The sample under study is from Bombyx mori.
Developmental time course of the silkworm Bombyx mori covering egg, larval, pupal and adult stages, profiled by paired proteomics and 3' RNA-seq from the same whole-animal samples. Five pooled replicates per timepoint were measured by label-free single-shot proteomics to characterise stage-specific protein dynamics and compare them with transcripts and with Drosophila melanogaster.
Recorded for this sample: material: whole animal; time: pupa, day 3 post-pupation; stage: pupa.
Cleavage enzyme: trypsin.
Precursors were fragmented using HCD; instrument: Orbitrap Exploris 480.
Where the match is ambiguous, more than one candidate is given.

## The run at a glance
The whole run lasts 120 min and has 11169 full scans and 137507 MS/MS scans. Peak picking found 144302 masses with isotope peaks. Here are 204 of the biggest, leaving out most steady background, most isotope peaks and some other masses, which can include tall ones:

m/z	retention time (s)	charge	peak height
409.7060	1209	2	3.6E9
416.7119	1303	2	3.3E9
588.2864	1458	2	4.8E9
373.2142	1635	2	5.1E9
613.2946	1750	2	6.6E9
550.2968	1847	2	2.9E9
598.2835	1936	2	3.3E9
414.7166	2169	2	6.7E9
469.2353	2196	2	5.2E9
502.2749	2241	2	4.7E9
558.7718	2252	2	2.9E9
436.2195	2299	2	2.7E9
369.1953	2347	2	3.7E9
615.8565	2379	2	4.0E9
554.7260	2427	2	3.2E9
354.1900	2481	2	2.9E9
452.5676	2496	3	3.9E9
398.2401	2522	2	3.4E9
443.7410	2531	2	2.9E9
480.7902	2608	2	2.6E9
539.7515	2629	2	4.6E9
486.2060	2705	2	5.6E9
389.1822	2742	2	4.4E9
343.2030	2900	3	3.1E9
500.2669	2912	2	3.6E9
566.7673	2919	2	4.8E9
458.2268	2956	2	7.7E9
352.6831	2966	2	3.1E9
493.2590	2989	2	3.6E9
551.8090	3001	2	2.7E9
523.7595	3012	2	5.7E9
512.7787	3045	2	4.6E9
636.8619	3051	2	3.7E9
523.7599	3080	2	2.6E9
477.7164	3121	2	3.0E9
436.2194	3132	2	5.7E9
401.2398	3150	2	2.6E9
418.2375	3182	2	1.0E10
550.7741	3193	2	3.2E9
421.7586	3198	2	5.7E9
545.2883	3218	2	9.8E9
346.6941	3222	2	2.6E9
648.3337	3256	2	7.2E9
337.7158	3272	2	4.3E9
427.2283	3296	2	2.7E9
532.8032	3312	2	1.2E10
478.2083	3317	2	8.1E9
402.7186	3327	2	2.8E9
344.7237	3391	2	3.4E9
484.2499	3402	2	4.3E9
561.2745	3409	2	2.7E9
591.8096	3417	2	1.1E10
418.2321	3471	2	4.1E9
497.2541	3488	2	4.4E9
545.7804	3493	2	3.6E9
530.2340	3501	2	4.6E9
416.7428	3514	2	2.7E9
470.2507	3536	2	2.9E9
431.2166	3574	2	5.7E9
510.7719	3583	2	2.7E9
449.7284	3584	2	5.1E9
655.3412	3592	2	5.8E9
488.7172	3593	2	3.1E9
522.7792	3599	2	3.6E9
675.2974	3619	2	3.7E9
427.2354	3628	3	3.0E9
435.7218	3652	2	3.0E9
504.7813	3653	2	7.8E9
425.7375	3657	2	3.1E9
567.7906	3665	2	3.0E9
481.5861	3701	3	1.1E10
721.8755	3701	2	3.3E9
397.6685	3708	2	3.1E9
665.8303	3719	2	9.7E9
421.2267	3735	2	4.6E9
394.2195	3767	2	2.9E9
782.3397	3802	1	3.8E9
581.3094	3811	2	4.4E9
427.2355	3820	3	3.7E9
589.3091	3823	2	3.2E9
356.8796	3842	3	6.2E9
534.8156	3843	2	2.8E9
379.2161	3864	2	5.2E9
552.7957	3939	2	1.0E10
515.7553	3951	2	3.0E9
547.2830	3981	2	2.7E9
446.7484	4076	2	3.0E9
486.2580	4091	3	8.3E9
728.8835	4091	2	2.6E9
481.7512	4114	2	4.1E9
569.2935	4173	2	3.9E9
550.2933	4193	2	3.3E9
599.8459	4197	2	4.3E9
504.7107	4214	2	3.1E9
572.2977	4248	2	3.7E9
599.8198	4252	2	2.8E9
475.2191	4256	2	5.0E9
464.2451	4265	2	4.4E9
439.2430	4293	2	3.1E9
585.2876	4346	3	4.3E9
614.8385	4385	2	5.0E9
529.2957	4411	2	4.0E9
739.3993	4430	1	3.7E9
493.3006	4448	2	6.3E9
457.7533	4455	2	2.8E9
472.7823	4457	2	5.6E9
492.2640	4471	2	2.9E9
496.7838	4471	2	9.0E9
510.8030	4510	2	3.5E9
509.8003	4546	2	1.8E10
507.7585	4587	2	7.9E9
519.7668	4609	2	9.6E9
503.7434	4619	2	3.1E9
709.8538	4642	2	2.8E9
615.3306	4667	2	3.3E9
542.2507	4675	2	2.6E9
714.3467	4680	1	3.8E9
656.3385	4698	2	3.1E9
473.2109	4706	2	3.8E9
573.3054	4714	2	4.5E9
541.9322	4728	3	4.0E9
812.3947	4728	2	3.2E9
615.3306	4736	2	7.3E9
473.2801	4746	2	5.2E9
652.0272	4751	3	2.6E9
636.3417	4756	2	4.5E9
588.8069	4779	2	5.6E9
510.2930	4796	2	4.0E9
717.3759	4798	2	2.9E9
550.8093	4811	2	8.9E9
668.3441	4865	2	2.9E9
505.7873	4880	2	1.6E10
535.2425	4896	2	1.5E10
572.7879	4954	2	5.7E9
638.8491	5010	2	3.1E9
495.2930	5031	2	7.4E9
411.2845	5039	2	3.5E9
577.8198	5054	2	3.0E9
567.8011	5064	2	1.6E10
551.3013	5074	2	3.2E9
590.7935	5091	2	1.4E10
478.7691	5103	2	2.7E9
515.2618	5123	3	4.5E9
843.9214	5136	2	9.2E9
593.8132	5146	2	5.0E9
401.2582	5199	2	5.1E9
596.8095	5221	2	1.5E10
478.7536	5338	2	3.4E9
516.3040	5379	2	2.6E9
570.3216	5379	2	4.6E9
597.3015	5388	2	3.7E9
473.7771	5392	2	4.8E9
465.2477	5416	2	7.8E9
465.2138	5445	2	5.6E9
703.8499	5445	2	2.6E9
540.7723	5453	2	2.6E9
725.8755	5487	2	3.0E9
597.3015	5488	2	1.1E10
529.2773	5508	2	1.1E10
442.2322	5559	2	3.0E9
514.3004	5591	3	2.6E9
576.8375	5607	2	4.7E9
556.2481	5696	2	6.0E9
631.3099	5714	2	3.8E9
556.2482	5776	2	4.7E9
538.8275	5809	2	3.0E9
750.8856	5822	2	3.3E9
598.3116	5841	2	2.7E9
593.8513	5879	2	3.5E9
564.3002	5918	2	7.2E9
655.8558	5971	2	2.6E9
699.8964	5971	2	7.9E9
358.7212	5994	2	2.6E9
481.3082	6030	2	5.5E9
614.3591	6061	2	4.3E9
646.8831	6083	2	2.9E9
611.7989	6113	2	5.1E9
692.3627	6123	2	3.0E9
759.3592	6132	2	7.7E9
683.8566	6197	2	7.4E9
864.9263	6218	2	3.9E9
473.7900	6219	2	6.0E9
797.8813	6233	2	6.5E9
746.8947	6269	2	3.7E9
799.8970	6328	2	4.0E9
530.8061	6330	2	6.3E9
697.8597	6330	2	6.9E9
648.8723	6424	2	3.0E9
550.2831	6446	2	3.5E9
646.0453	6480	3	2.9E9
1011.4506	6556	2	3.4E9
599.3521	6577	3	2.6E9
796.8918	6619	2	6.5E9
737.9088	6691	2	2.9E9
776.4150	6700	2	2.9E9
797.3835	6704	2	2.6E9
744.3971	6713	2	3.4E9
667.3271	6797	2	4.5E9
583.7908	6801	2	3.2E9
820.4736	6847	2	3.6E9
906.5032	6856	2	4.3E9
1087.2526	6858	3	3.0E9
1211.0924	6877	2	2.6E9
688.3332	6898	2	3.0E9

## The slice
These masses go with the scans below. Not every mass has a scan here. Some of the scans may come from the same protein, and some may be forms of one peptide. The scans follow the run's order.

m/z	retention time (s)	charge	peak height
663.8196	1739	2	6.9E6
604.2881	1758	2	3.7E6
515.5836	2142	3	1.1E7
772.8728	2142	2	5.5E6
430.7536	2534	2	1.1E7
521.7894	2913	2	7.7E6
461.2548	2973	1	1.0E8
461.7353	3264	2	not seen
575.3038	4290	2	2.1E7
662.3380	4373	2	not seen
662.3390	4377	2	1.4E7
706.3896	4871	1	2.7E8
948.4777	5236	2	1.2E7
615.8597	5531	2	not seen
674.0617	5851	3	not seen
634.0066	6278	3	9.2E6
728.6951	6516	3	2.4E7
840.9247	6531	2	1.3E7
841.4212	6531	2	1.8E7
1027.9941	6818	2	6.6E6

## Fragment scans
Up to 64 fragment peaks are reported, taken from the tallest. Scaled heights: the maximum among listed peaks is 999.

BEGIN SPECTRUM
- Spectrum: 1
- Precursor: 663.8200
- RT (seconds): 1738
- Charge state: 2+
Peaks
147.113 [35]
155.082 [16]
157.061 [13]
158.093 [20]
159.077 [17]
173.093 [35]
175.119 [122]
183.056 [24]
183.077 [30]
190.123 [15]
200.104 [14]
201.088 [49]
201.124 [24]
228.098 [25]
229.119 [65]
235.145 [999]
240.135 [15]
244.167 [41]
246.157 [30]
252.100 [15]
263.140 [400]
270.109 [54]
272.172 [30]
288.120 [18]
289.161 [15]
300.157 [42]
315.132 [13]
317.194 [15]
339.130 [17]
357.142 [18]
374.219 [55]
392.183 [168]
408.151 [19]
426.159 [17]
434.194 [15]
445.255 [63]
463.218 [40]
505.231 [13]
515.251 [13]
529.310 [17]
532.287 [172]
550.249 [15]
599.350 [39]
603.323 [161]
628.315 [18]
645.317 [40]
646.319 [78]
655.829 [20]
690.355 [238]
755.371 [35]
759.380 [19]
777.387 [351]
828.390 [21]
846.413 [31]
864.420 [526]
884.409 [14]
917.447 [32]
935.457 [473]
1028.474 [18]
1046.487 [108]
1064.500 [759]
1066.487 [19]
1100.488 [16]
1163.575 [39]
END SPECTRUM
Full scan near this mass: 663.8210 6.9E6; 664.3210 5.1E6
Ranking:
1. YVEASSSASAGAAR (99%)
From: TEP1-F (A0A8R2AHK5)
Matched peaks:
- 158.093: y1-17
- 159.077: int(AS)
- 173.093: int(EA-28)
- 175.119: y1
- 183.077: int(EA-18)
- 200.104: int(AGA)
- 201.088: int(EA)
- 201.124: int(VE-28)
- 229.119: int(VE)
- 235.145: a2
- 246.157: y2
- 263.140: b2
- 270.109: int(EAS-18)
- 288.120: int(EAS)
- 300.157: int(VEA)
- 317.194: y3
- 374.219: y4
- 392.183: b3
- 445.255: y5
- 463.218: b4
- 532.287: y6
- 550.249: b5
- 603.323: y7
- 690.355: y8
- 759.380: y9-18
- 777.387: y9
- 846.413: y10-18
- 864.420: y10
- 917.447: y11-18
- 935.457: y11
- 1046.487: y12-18
- 1064.500: y12
- 1163.575: y13

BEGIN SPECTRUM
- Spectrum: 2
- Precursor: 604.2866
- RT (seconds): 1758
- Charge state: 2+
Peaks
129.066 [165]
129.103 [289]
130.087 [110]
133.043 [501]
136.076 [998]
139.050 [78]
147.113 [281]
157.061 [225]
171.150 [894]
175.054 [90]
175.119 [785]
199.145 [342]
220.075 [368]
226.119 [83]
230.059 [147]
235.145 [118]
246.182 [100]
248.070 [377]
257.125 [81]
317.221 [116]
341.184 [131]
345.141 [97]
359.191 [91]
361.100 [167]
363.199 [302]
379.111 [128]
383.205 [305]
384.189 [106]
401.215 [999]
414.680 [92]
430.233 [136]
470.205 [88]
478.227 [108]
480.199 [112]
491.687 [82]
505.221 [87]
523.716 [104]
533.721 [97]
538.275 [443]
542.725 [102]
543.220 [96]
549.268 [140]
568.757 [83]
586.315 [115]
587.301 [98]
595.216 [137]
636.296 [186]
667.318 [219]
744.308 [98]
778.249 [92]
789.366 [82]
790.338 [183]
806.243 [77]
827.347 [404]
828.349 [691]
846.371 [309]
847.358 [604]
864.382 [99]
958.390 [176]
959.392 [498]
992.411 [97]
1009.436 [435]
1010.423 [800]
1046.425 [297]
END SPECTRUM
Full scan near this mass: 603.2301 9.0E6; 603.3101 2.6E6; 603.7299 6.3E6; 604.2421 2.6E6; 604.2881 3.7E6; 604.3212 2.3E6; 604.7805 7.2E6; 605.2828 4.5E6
Ranking: no peptide assigned

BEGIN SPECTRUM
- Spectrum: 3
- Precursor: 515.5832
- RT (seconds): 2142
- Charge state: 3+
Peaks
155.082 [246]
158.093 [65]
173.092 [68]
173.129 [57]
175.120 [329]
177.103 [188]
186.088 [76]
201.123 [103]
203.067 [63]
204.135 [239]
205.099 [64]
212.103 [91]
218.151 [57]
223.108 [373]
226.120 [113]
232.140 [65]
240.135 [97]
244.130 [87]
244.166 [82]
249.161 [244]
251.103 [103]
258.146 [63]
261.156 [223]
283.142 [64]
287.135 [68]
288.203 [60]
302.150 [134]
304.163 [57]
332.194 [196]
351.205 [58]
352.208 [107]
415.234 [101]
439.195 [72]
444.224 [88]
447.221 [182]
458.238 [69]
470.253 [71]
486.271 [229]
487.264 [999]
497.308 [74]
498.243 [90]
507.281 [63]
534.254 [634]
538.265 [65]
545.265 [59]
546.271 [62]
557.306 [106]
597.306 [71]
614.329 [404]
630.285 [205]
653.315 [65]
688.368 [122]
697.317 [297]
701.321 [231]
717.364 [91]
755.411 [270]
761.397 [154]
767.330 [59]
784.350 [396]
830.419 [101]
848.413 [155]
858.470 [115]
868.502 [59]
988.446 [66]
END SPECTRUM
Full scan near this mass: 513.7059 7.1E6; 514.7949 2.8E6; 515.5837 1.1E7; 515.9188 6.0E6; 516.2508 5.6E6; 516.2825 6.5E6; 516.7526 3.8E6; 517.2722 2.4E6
Ranking:
1. KTGQAAGFSYSDANK (99%)
From: Mitochondrial cytochrome c (cytc, B5AFH2)
Matched peaks:
- 244.130: y2-17
- 261.156: y2
- 287.135: int(TGQ)
- 332.194: y3
- 415.234: b4
- 447.221: y4
- 486.271: b5
- 534.254: y5
- 557.306: b6
- 597.306: b7-17
- 614.329: b7
- 697.317: y6
- 761.397: b8
- 767.330: y7-17
- 784.350: y7
- 830.419: b9-18
- 988.446: y9

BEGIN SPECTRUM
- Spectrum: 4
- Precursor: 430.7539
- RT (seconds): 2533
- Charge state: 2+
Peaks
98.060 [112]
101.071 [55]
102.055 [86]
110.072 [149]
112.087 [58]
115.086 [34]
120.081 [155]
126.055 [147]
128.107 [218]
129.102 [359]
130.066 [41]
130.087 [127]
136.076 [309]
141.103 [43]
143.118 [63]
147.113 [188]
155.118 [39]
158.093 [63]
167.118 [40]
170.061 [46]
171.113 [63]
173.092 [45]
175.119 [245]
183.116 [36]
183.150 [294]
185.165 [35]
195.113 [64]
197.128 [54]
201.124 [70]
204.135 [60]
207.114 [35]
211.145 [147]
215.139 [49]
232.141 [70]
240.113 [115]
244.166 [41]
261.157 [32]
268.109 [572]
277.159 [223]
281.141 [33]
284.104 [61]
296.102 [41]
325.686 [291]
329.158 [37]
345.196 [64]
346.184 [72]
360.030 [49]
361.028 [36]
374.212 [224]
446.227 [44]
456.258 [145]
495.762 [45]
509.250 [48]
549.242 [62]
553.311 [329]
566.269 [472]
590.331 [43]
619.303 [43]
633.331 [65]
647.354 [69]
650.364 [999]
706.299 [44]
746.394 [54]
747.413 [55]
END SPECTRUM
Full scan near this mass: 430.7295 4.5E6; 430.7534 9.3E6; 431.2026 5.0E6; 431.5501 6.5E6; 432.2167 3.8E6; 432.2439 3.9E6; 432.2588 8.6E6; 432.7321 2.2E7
Ranking:
1. LPPPPSPR (80%)
2. none of these (20%)
From: TEP1-F (A0A8R2AHK5), if the peptide is right
Matched peaks:
- 112.087: imm(R-17)
- 158.093: y1-17
- 175.119: y1
- 183.150: a2
- 211.145: b2
- 277.159: y5^2
- 325.686: y6^2
- 374.212: y7^2
- 456.258: y4
- 553.311: y5
- 633.331: y6-17
- 650.364: y6
- 747.413: y7

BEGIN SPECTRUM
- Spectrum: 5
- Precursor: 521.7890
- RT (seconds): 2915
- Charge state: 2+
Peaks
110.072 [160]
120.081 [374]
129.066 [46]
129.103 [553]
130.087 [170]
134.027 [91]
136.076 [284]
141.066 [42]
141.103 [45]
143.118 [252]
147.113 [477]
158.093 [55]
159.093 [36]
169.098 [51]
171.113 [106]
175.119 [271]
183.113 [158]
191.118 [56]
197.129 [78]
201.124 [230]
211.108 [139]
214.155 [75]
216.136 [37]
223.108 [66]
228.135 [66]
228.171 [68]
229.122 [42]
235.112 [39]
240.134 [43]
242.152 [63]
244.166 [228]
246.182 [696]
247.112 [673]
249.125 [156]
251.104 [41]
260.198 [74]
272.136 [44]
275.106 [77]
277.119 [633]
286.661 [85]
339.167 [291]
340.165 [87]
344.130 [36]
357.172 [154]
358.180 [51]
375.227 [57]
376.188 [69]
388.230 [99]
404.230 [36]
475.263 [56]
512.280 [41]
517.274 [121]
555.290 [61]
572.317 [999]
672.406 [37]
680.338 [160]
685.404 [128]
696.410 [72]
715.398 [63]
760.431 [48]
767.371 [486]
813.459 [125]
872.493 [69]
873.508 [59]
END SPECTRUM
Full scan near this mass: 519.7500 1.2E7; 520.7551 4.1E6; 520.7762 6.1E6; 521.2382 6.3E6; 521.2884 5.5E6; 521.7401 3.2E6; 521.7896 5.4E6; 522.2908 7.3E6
Ranking:
1. EVQIPAASAR isolated at M+1 (99%)
From: TEP1-F (A0A8R2AHK5)
Matched peaks:
- 158.093: y1-17
- 175.119: y1
- 201.124: a2
- 211.108: b2-18
- 229.122: b2
- 240.134: int(PAA)
- 286.661: y6^2
- 339.167: b3-18
- 357.172: b3
- 404.230: y4
- 475.263: y5
- 512.280: parent-18^2
- 555.290: y6-17
- 572.317: y6
- 685.404: y7
- 813.459: y8

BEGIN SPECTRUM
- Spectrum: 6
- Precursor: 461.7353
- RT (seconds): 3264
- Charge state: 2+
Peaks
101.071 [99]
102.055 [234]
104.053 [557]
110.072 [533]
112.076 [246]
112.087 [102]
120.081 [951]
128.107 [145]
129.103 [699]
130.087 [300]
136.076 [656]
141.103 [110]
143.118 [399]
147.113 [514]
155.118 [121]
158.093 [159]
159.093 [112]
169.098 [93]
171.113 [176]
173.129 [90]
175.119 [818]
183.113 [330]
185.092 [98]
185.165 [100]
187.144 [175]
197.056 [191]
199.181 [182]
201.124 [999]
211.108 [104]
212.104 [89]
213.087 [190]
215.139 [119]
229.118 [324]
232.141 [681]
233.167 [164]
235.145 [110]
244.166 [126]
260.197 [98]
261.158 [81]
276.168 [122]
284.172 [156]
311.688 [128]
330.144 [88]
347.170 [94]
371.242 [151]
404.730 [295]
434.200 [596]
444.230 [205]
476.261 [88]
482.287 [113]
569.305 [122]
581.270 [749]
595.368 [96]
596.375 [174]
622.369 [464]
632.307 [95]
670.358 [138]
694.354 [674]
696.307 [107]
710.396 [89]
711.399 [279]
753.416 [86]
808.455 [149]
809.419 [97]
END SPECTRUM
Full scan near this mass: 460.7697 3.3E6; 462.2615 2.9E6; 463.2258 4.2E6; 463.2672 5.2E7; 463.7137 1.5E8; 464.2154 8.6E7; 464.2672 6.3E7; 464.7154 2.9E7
Ranking:
1. EVLFSDGR (99%)
From: TEP1-F (A0A8R2AHK5)
Matched peaks:
- 102.055: a1
- 112.087: imm(R-17)
- 120.081: imm(F)
- 158.093: y1-17
- 175.119: y1
- 201.124: a2
- 211.108: b2-18
- 229.118: b2
- 232.141: y2
- 330.144: y3-17
- 347.170: y3
- 434.200: y4
- 581.270: y5
- 694.354: y6

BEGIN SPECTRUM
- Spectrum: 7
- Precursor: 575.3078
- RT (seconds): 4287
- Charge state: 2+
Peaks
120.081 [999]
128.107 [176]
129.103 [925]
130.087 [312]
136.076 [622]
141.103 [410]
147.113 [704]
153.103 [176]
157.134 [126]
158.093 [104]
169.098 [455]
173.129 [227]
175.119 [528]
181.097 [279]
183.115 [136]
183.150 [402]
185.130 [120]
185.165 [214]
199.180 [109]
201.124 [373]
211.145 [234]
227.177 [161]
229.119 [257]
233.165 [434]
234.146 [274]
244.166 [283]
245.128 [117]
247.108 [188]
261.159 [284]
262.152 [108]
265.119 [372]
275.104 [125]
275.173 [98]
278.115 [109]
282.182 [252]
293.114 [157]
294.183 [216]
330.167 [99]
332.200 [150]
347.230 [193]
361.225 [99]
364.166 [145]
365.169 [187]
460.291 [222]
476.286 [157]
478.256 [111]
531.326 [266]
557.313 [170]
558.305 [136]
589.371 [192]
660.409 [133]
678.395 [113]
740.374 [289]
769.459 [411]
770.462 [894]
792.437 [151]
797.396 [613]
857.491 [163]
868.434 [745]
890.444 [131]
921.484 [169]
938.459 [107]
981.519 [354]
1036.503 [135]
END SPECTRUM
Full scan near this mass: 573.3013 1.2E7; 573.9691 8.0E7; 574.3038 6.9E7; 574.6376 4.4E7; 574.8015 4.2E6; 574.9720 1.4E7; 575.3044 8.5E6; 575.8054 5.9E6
Ranking:
1. APLAGPYAFSR (99%)
From: TEP1-F (A0A8R2AHK5)
Matched peaks:
- 120.081: imm(F)
- 136.076: imm(Y)
- 141.103: a2
- 158.093: y1-17
- 169.098: b2
- 175.119: y1
- 245.128: y2-17
- 262.152: y2
- 282.182: b3
- 740.374: y6
- 797.396: y7
- 868.434: y8
- 981.519: y9

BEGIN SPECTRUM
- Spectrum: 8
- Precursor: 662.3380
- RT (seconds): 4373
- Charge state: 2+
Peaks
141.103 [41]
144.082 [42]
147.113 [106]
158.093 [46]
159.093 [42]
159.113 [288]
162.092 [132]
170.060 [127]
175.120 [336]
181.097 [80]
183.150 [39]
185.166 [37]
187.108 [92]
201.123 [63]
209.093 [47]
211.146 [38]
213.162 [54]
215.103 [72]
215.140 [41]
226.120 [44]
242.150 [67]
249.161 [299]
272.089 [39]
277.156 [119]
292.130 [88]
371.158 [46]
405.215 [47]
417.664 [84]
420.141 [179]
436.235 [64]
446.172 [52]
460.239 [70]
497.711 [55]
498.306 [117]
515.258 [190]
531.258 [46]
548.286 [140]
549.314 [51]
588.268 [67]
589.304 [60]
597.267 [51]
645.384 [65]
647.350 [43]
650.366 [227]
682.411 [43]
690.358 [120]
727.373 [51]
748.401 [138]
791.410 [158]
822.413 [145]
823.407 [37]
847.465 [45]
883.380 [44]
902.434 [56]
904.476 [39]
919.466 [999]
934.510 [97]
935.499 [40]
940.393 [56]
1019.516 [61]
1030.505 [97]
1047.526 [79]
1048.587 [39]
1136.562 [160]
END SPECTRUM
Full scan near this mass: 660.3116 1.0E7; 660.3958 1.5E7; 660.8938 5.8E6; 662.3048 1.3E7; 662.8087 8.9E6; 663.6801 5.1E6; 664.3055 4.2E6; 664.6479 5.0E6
Ranking:
1. IYQPGDTINFR (99%)
From: TEP1-F (A0A8R2AHK5)
Matched peaks:
- 158.093: y1-17
- 175.120: y1
- 215.140: int(TI)
- 226.120: int(QP)
- 249.161: a2
- 277.156: b2
- 292.130: int(YQ)
- 371.158: int(PGDT)
- 405.215: b3
- 436.235: y3
- 460.239: y8^2
- 515.258: y9-18^2
- 549.314: y4
- 650.366: y5
- 822.413: y7
- 902.434: y8-17
- 919.466: y8
- 1030.505: y9-17
- 1047.526: y9

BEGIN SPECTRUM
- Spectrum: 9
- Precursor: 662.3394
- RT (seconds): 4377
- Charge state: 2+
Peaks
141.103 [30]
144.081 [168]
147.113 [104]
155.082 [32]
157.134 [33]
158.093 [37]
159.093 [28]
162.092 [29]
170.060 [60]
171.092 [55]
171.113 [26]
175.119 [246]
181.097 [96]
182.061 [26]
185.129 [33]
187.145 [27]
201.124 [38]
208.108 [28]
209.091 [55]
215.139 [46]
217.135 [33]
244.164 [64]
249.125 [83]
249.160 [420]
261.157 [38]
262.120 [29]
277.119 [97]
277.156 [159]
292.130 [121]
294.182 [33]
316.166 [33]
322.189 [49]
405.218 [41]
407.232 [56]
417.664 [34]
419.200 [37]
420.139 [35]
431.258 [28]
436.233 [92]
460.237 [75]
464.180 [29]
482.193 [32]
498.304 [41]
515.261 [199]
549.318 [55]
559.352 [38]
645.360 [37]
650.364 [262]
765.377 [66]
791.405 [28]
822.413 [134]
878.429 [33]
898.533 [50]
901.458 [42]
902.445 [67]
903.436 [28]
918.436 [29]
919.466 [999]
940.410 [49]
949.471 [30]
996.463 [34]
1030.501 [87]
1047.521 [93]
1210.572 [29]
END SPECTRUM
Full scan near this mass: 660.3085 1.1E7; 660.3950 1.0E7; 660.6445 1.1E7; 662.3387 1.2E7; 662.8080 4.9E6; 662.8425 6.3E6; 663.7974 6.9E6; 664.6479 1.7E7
The same precursor as scan 8 and at about the same time. Shared peaks include that scan's y1, y3, y4, y5, y7, y8, y8^2 and y9.
Ranking:
1. IYQPGDTINFR (99%)
From: TEP1-F (A0A8R2AHK5)
Matched peaks:
- 155.082: int(PG)
- 158.093: y1-17
- 175.119: y1
- 187.145: int(TI-28)
- 215.139: int(TI)
- 249.160: a2
- 262.120: int(NF)
- 277.156: b2
- 292.130: int(YQ)
- 322.189: y2
- 405.218: b3
- 419.200: y3-17
- 436.233: y3
- 460.237: y8^2
- 515.261: y9-18^2
- 549.318: y4
- 650.364: y5
- 822.413: y7
- 901.458: y8-18
- 902.445: y8-17
- 919.466: y8
- 1030.501: y9-17
- 1047.521: y9
- 1210.572: y10

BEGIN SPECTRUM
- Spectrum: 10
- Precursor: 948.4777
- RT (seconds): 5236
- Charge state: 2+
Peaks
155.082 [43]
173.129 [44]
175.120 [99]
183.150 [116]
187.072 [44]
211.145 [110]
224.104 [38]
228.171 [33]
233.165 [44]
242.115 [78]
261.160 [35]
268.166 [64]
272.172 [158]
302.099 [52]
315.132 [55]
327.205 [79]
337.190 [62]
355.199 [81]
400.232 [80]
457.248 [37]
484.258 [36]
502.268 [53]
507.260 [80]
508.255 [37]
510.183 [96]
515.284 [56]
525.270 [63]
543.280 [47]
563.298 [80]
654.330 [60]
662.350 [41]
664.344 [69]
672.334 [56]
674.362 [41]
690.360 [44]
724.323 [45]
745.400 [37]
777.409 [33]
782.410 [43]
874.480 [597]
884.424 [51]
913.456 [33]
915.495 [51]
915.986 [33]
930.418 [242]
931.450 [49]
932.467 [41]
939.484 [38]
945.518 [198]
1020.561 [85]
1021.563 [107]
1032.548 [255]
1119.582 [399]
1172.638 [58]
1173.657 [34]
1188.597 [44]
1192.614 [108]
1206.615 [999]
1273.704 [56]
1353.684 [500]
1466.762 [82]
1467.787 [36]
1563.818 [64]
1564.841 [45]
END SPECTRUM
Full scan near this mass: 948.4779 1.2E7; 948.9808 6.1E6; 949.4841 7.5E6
Ranking:
1. STSGPLFSSSAPLTYQPR (99%)
From: TEP1-F (A0A8R2AHK5)
Matched peaks:
- 155.082: int(GP)
- 175.120: y1
- 183.150: int(PL-28)
- 211.145: int(PL)
- 224.104: int(SGP-18)
- 233.165: int(LF-28)
- 242.115: int(SGP)
- 261.160: int(LF)
- 268.166: int(GPL)
- 272.172: y2
- 315.132: b4-18
- 355.199: int(SGPL)
- 400.232: y3
- 515.284: a6
- 525.270: b6-18
- 543.280: b6
- 563.298: y4
- 664.344: y5
- 672.334: b7-18
- 782.410: y14^2
- 874.480: y7
- 939.484: parent-18^2
- 945.518: y8
- 1032.548: y9
- 1119.582: y10
- 1188.597: y11-18
- 1206.615: y11
- 1353.684: y12
- 1466.762: y13
- 1563.818: y14

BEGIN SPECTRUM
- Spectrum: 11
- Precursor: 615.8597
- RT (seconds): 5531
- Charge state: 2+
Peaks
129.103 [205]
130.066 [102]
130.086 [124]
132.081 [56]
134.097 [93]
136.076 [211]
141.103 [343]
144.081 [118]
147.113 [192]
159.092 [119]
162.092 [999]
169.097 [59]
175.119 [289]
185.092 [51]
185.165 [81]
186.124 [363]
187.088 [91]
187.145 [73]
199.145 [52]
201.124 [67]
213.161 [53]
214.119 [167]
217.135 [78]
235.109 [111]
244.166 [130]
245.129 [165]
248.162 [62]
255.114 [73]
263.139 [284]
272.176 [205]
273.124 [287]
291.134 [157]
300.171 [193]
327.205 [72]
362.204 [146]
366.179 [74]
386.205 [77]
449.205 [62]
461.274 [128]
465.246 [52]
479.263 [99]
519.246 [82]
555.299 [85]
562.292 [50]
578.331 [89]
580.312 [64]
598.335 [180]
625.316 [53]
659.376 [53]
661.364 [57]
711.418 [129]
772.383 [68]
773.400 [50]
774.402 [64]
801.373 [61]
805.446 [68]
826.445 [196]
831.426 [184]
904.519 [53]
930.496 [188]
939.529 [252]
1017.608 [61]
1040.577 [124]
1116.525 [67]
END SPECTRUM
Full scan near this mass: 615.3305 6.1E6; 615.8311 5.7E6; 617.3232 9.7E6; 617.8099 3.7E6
Ranking:
1. NVLVADYVLPK (99%)
From: TEP1-F (A0A8R2AHK5)
Matched peaks:
- 129.103: y1-18
- 130.086: y1-17
- 136.076: imm(Y)
- 147.113: y1
- 186.124: a2
- 214.119: b2
- 244.166: y2
- 327.205: b3
- 805.446: y7
- 904.519: y8
- 1017.608: y9

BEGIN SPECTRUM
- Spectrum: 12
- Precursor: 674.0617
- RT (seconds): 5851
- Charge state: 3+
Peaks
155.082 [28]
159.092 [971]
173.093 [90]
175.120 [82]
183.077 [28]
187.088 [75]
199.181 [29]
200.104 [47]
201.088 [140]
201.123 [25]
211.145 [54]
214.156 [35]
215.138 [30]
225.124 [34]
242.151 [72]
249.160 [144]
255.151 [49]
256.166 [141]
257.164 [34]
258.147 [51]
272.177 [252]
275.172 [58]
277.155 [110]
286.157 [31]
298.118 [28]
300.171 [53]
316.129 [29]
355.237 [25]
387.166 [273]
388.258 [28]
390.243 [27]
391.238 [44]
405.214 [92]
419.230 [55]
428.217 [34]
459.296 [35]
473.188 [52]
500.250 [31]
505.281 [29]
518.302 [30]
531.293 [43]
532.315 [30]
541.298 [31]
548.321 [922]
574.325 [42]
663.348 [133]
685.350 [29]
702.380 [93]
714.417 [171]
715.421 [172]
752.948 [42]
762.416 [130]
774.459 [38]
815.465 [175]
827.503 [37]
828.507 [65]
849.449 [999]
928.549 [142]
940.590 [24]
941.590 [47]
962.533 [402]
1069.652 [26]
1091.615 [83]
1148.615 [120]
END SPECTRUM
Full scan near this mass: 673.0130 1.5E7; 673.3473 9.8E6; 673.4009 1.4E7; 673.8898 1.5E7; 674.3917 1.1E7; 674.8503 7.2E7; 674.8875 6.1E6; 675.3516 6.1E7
Ranking:
1. AQTTLPLTAHALLALQQTK isolated at M+1 (30%)
2. none of these (70%)
From: TEP1-F (A0A8R2AHK5), if the peptide is right
Matched peaks:
- 183.077: b2-17
- 200.104: b2
- 752.948: y14^2

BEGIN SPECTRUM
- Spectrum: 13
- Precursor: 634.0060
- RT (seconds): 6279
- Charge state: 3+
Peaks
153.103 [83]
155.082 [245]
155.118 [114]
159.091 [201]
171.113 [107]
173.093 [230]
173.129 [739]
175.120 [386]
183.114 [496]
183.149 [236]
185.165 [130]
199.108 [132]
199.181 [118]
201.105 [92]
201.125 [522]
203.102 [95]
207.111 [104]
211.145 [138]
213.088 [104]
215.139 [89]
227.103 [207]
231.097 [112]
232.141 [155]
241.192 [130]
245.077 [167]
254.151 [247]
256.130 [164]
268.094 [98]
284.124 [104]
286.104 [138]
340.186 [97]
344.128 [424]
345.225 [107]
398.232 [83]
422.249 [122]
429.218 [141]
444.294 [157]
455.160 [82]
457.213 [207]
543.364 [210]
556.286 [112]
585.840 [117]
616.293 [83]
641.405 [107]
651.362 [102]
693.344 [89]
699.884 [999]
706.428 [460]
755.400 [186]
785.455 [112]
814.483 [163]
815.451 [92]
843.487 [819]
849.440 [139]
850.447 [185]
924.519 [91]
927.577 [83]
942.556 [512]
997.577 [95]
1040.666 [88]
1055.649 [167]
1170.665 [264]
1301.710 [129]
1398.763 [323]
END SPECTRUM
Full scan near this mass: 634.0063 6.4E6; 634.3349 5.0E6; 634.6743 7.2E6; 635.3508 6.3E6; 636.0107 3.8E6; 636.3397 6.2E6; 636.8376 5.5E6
Ranking:
1. VTATEPMDIVHYVVIGR (99%)
From: TEP1-F (A0A8R2AHK5)
Matched peaks:
- 155.082: int(TA-18)
- 171.113: int(IG)
- 173.093: int(TA)
- 173.129: a2
- 175.120: y1
- 183.114: b2-18
- 199.108: int(EP-28)
- 201.125: b2
- 203.102: int(TE-28)
- 213.088: int(TE-18)
- 227.103: int(EP)
- 231.097: int(TE)
- 232.141: y2
- 254.151: b3-18
- 344.128: int(PMD)
- 345.225: y3
- 422.249: y7^2
- 444.294: y4
- 457.213: int(PMDI)
- 543.364: y5
- 556.286: int(PMDIV)
- 585.840: y10^2
- 651.362: y11^2
- 693.344: int(PMDIVH)
- 699.884: y12^2
- 706.428: y6
- 755.400: y13-18^2
- 843.487: y7
- 850.447: y15^2
- 942.556: y8
- 1055.649: y9
- 1170.665: y10
- 1301.710: y11
- 1398.763: y12

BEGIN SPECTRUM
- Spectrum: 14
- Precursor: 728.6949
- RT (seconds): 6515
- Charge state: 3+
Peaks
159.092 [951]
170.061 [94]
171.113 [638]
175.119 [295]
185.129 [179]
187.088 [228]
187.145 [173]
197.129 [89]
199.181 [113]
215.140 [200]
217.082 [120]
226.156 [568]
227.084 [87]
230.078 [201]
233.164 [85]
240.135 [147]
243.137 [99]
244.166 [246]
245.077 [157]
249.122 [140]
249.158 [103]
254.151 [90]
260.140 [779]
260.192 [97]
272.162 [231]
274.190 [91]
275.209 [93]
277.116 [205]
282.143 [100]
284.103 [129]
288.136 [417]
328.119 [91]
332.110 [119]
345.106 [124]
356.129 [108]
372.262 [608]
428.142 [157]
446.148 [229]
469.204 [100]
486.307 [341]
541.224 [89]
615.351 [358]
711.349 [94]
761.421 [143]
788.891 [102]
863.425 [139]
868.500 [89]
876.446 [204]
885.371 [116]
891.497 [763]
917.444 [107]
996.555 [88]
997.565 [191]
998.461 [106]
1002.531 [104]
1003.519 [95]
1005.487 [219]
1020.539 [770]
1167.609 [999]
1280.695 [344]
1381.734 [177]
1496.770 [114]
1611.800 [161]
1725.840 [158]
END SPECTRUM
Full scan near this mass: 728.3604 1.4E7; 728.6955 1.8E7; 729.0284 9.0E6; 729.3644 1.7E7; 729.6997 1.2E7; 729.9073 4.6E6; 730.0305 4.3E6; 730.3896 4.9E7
Ranking:
1. GITWNDDTLFEYLENPKK isolated at M+1 (99%)
From: Mitochondrial cytochrome c (cytc, B5AFH2)
Matched peaks:
- 159.092: imm(W)
- 171.113: b2
- 187.145: int(IT-28)
- 197.129: int(IT-18)
- 215.140: int(IT)
- 217.082: int(DT)
- 226.156: int(PK)
- 230.078: int(ND)
- 243.137: int(LE)
- 244.166: a3
- 254.151: b3-18
- 260.140: int(TW-28)
- 272.162: b3
- 275.209: y2
- 288.136: int(TW)
- 332.110: int(DDT)
- 345.106: int(NDD)
- 372.262: y3
- 486.307: y4
- 615.351: y5
- 863.425: y14^2
- 885.371: b8-18
- 891.497: y7
- 998.461: b9-18
- 1002.531: y8-18
- 1003.519: y8-17
- 1020.539: y8
- 1167.609: y9
- 1280.695: y10
- 1381.734: y11
- 1496.770: y12
- 1611.800: y13
- 1725.840: y14

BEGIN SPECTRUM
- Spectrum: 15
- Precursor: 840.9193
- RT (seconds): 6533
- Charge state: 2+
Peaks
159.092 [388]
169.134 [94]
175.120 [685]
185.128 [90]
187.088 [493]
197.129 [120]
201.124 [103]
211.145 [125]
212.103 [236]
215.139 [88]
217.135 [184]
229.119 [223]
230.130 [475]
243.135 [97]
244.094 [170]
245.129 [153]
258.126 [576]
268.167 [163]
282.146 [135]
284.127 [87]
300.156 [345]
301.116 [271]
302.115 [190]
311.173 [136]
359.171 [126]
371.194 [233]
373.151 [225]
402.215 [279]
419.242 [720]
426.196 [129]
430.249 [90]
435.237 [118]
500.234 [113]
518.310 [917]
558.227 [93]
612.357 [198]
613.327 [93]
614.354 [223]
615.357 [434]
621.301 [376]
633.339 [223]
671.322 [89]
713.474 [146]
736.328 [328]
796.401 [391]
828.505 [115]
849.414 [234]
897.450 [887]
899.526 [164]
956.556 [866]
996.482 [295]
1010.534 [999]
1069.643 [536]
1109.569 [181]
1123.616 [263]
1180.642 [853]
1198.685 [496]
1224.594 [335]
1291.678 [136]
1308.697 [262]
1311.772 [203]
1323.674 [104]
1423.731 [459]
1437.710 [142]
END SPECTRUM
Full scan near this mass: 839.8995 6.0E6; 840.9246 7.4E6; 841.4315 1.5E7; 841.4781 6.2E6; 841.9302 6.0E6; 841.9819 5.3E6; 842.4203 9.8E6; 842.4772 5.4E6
Ranking:
1. AWDQGLLTYDVPFR (90%)
From: Small ribosomal subunit protein mS40 (101738004, A0A8R2ANZ0)
Matched peaks:
- 159.092: imm(W)
- 169.134: int(VP-28)
- 175.120: y1
- 197.129: int(VP)
- 215.139: int(LT)
- 217.135: int(PF-28)
- 230.130: a2
- 244.094: int(DQ)
- 245.129: int(PF)
- 258.126: b2
- 301.116: int(DQG)
- 302.115: int(WD)
- 373.151: b3
- 402.215: y3-17
- 419.242: y3
- 518.310: y4
- 558.227: b5
- 633.339: y5
- 671.322: b6
- 796.401: y6
- 897.450: y7
- 1010.534: y8
- 1123.616: y9
- 1180.642: y10
- 1291.678: y11-17
- 1308.697: y11
- 1423.731: y12

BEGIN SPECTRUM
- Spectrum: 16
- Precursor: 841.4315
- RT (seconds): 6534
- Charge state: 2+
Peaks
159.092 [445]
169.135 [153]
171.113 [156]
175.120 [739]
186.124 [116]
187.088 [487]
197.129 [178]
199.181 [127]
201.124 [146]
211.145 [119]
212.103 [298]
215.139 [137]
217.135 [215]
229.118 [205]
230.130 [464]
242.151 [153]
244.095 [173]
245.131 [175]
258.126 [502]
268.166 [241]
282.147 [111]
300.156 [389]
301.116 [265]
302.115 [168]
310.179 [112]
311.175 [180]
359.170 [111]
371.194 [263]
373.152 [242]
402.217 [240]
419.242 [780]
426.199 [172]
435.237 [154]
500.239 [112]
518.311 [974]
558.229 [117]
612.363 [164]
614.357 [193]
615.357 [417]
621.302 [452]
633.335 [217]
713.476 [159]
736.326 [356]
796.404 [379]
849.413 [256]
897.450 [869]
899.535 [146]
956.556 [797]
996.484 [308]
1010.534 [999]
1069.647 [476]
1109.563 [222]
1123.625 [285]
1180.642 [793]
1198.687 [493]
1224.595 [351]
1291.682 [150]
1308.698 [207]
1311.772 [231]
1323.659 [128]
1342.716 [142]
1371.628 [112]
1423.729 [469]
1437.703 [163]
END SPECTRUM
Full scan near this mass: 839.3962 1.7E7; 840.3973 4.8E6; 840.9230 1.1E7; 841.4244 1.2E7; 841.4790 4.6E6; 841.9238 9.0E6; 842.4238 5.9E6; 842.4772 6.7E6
Ranking:
1. AWDQGLLTYDVPFR isolated at M+1 (90%)
From: Small ribosomal subunit protein mS40 (101738004, A0A8R2ANZ0)
Matched peaks:
- 159.092: imm(W)
- 169.135: int(VP-28)
- 171.113: int(GL)
- 175.120: y1
- 197.129: int(VP)
- 215.139: int(LT)
- 217.135: int(PF-28)
- 230.130: a2
- 244.095: int(DQ)
- 245.131: int(PF)
- 258.126: b2
- 301.116: int(DQG)
- 302.115: int(WD)
- 373.152: b3
- 402.217: y3-17
- 419.242: y3
- 518.311: y4
- 558.229: b5
- 633.335: y5
- 796.404: y6
- 897.450: y7
- 1010.534: y8
- 1123.625: y9
- 1180.642: y10
- 1291.682: y11-17
- 1308.698: y11
- 1423.729: y12

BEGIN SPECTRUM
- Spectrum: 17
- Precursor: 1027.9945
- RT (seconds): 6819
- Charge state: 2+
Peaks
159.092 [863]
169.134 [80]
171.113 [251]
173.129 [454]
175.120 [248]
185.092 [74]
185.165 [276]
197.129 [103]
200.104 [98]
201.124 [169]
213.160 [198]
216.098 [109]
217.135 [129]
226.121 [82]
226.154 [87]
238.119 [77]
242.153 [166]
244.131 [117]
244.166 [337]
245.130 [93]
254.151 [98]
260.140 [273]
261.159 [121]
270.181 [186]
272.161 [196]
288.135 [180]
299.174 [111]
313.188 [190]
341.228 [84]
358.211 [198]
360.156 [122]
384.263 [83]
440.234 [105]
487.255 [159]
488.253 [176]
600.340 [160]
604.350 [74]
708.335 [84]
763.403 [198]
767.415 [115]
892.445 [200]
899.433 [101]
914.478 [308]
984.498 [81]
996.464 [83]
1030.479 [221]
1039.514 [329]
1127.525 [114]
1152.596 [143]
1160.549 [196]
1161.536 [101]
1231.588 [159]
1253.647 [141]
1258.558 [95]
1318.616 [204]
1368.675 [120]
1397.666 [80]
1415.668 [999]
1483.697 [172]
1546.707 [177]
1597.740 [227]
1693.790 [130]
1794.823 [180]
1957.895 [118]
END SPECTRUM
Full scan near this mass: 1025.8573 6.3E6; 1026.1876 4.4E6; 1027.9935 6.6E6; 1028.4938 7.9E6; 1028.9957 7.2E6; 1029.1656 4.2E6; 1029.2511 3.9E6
Ranking:
1. GITWNDDTLFEYLENPK (99%)
From: Mitochondrial cytochrome c (cytc, B5AFH2)
Matched peaks:
- 159.092: imm(W)
- 171.113: b2
- 226.154: y2-18
- 244.166: y2
- 254.151: b3-18
- 272.161: b3
- 358.211: y3
- 440.234: b4-18
- 487.255: y4
- 600.340: y5
- 763.403: y6
- 892.445: y7
- 1039.514: y8
- 1152.596: y9
- 1253.647: y10
- 1368.675: y11
- 1483.697: y12
- 1597.740: y13
Likely interfering peptide: VLGAAPMPFDKYTFMPSAMDFYQTSLR [z=3] - y1 175.120, b2 213.160, b3 270.181, y7 914.478, y9 1160.549, y10 1231.588, y11 1318.616, y12 1415.668, y13 1546.707, y14 1693.790, y15 1794.823, y16 1957.895

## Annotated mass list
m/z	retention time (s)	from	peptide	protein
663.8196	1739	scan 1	YVEASSSASAGAAR	TEP1-F (A0A8R2AHK5)
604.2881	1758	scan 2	unlabelled	-
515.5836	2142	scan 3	KTGQAAGFSYSDANK	cytc
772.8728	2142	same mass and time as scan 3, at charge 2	KTGQAAGFSYSDANK	cytc
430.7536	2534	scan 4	LPPPPSPR (uncertain)	TEP1-F (A0A8R2AHK5), if the peptide is right
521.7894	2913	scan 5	EVQIPAASAR isolated at M+1	TEP1-F (A0A8R2AHK5)
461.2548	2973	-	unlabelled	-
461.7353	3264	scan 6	EVLFSDGR	TEP1-F (A0A8R2AHK5)
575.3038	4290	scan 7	APLAGPYAFSR	TEP1-F (A0A8R2AHK5)
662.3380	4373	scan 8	IYQPGDTINFR	TEP1-F (A0A8R2AHK5)
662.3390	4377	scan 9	IYQPGDTINFR	TEP1-F (A0A8R2AHK5)
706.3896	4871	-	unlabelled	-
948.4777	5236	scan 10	STSGPLFSSSAPLTYQPR	TEP1-F (A0A8R2AHK5)
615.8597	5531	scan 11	NVLVADYVLPK	TEP1-F (A0A8R2AHK5)
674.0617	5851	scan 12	AQTTLPLTAHALLALQQTK isolated at M+1 (only a guess)	TEP1-F (A0A8R2AHK5), if the peptide is right
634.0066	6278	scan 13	VTATEPMDIVHYVVIGR	TEP1-F (A0A8R2AHK5)
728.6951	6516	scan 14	GITWNDDTLFEYLENPKK isolated at M+1	cytc
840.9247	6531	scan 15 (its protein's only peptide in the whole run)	AWDQGLLTYDVPFR	Small ribosomal subunit protein mS40 (A0A8R2ANZ0) (rests on one peptide)
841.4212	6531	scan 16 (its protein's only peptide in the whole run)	AWDQGLLTYDVPFR isolated at M+1	Small ribosomal subunit protein mS40 (A0A8R2ANZ0) (rests on one peptide)
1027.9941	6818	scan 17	GITWNDDTLFEYLENPK	cytc

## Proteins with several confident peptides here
- Scans 1, 5, 6, 7, 8, 9, 10, 11 and 13: 8 peptides of TEP1-F (A0A8R2AHK5). These scans cover residues 68-77, 97-114, 126-136, 205-215, 225-232, 451-467, 661-671 and 996-1009 of its 1448 residues. Scans 4 and 12 may belong here too.
- Scans 3, 14 and 17: 3 peptides of Mitochondrial cytochrome c (cytc, B5AFH2). These scans cover residues 44-58 and 61-78 of its 108 residues.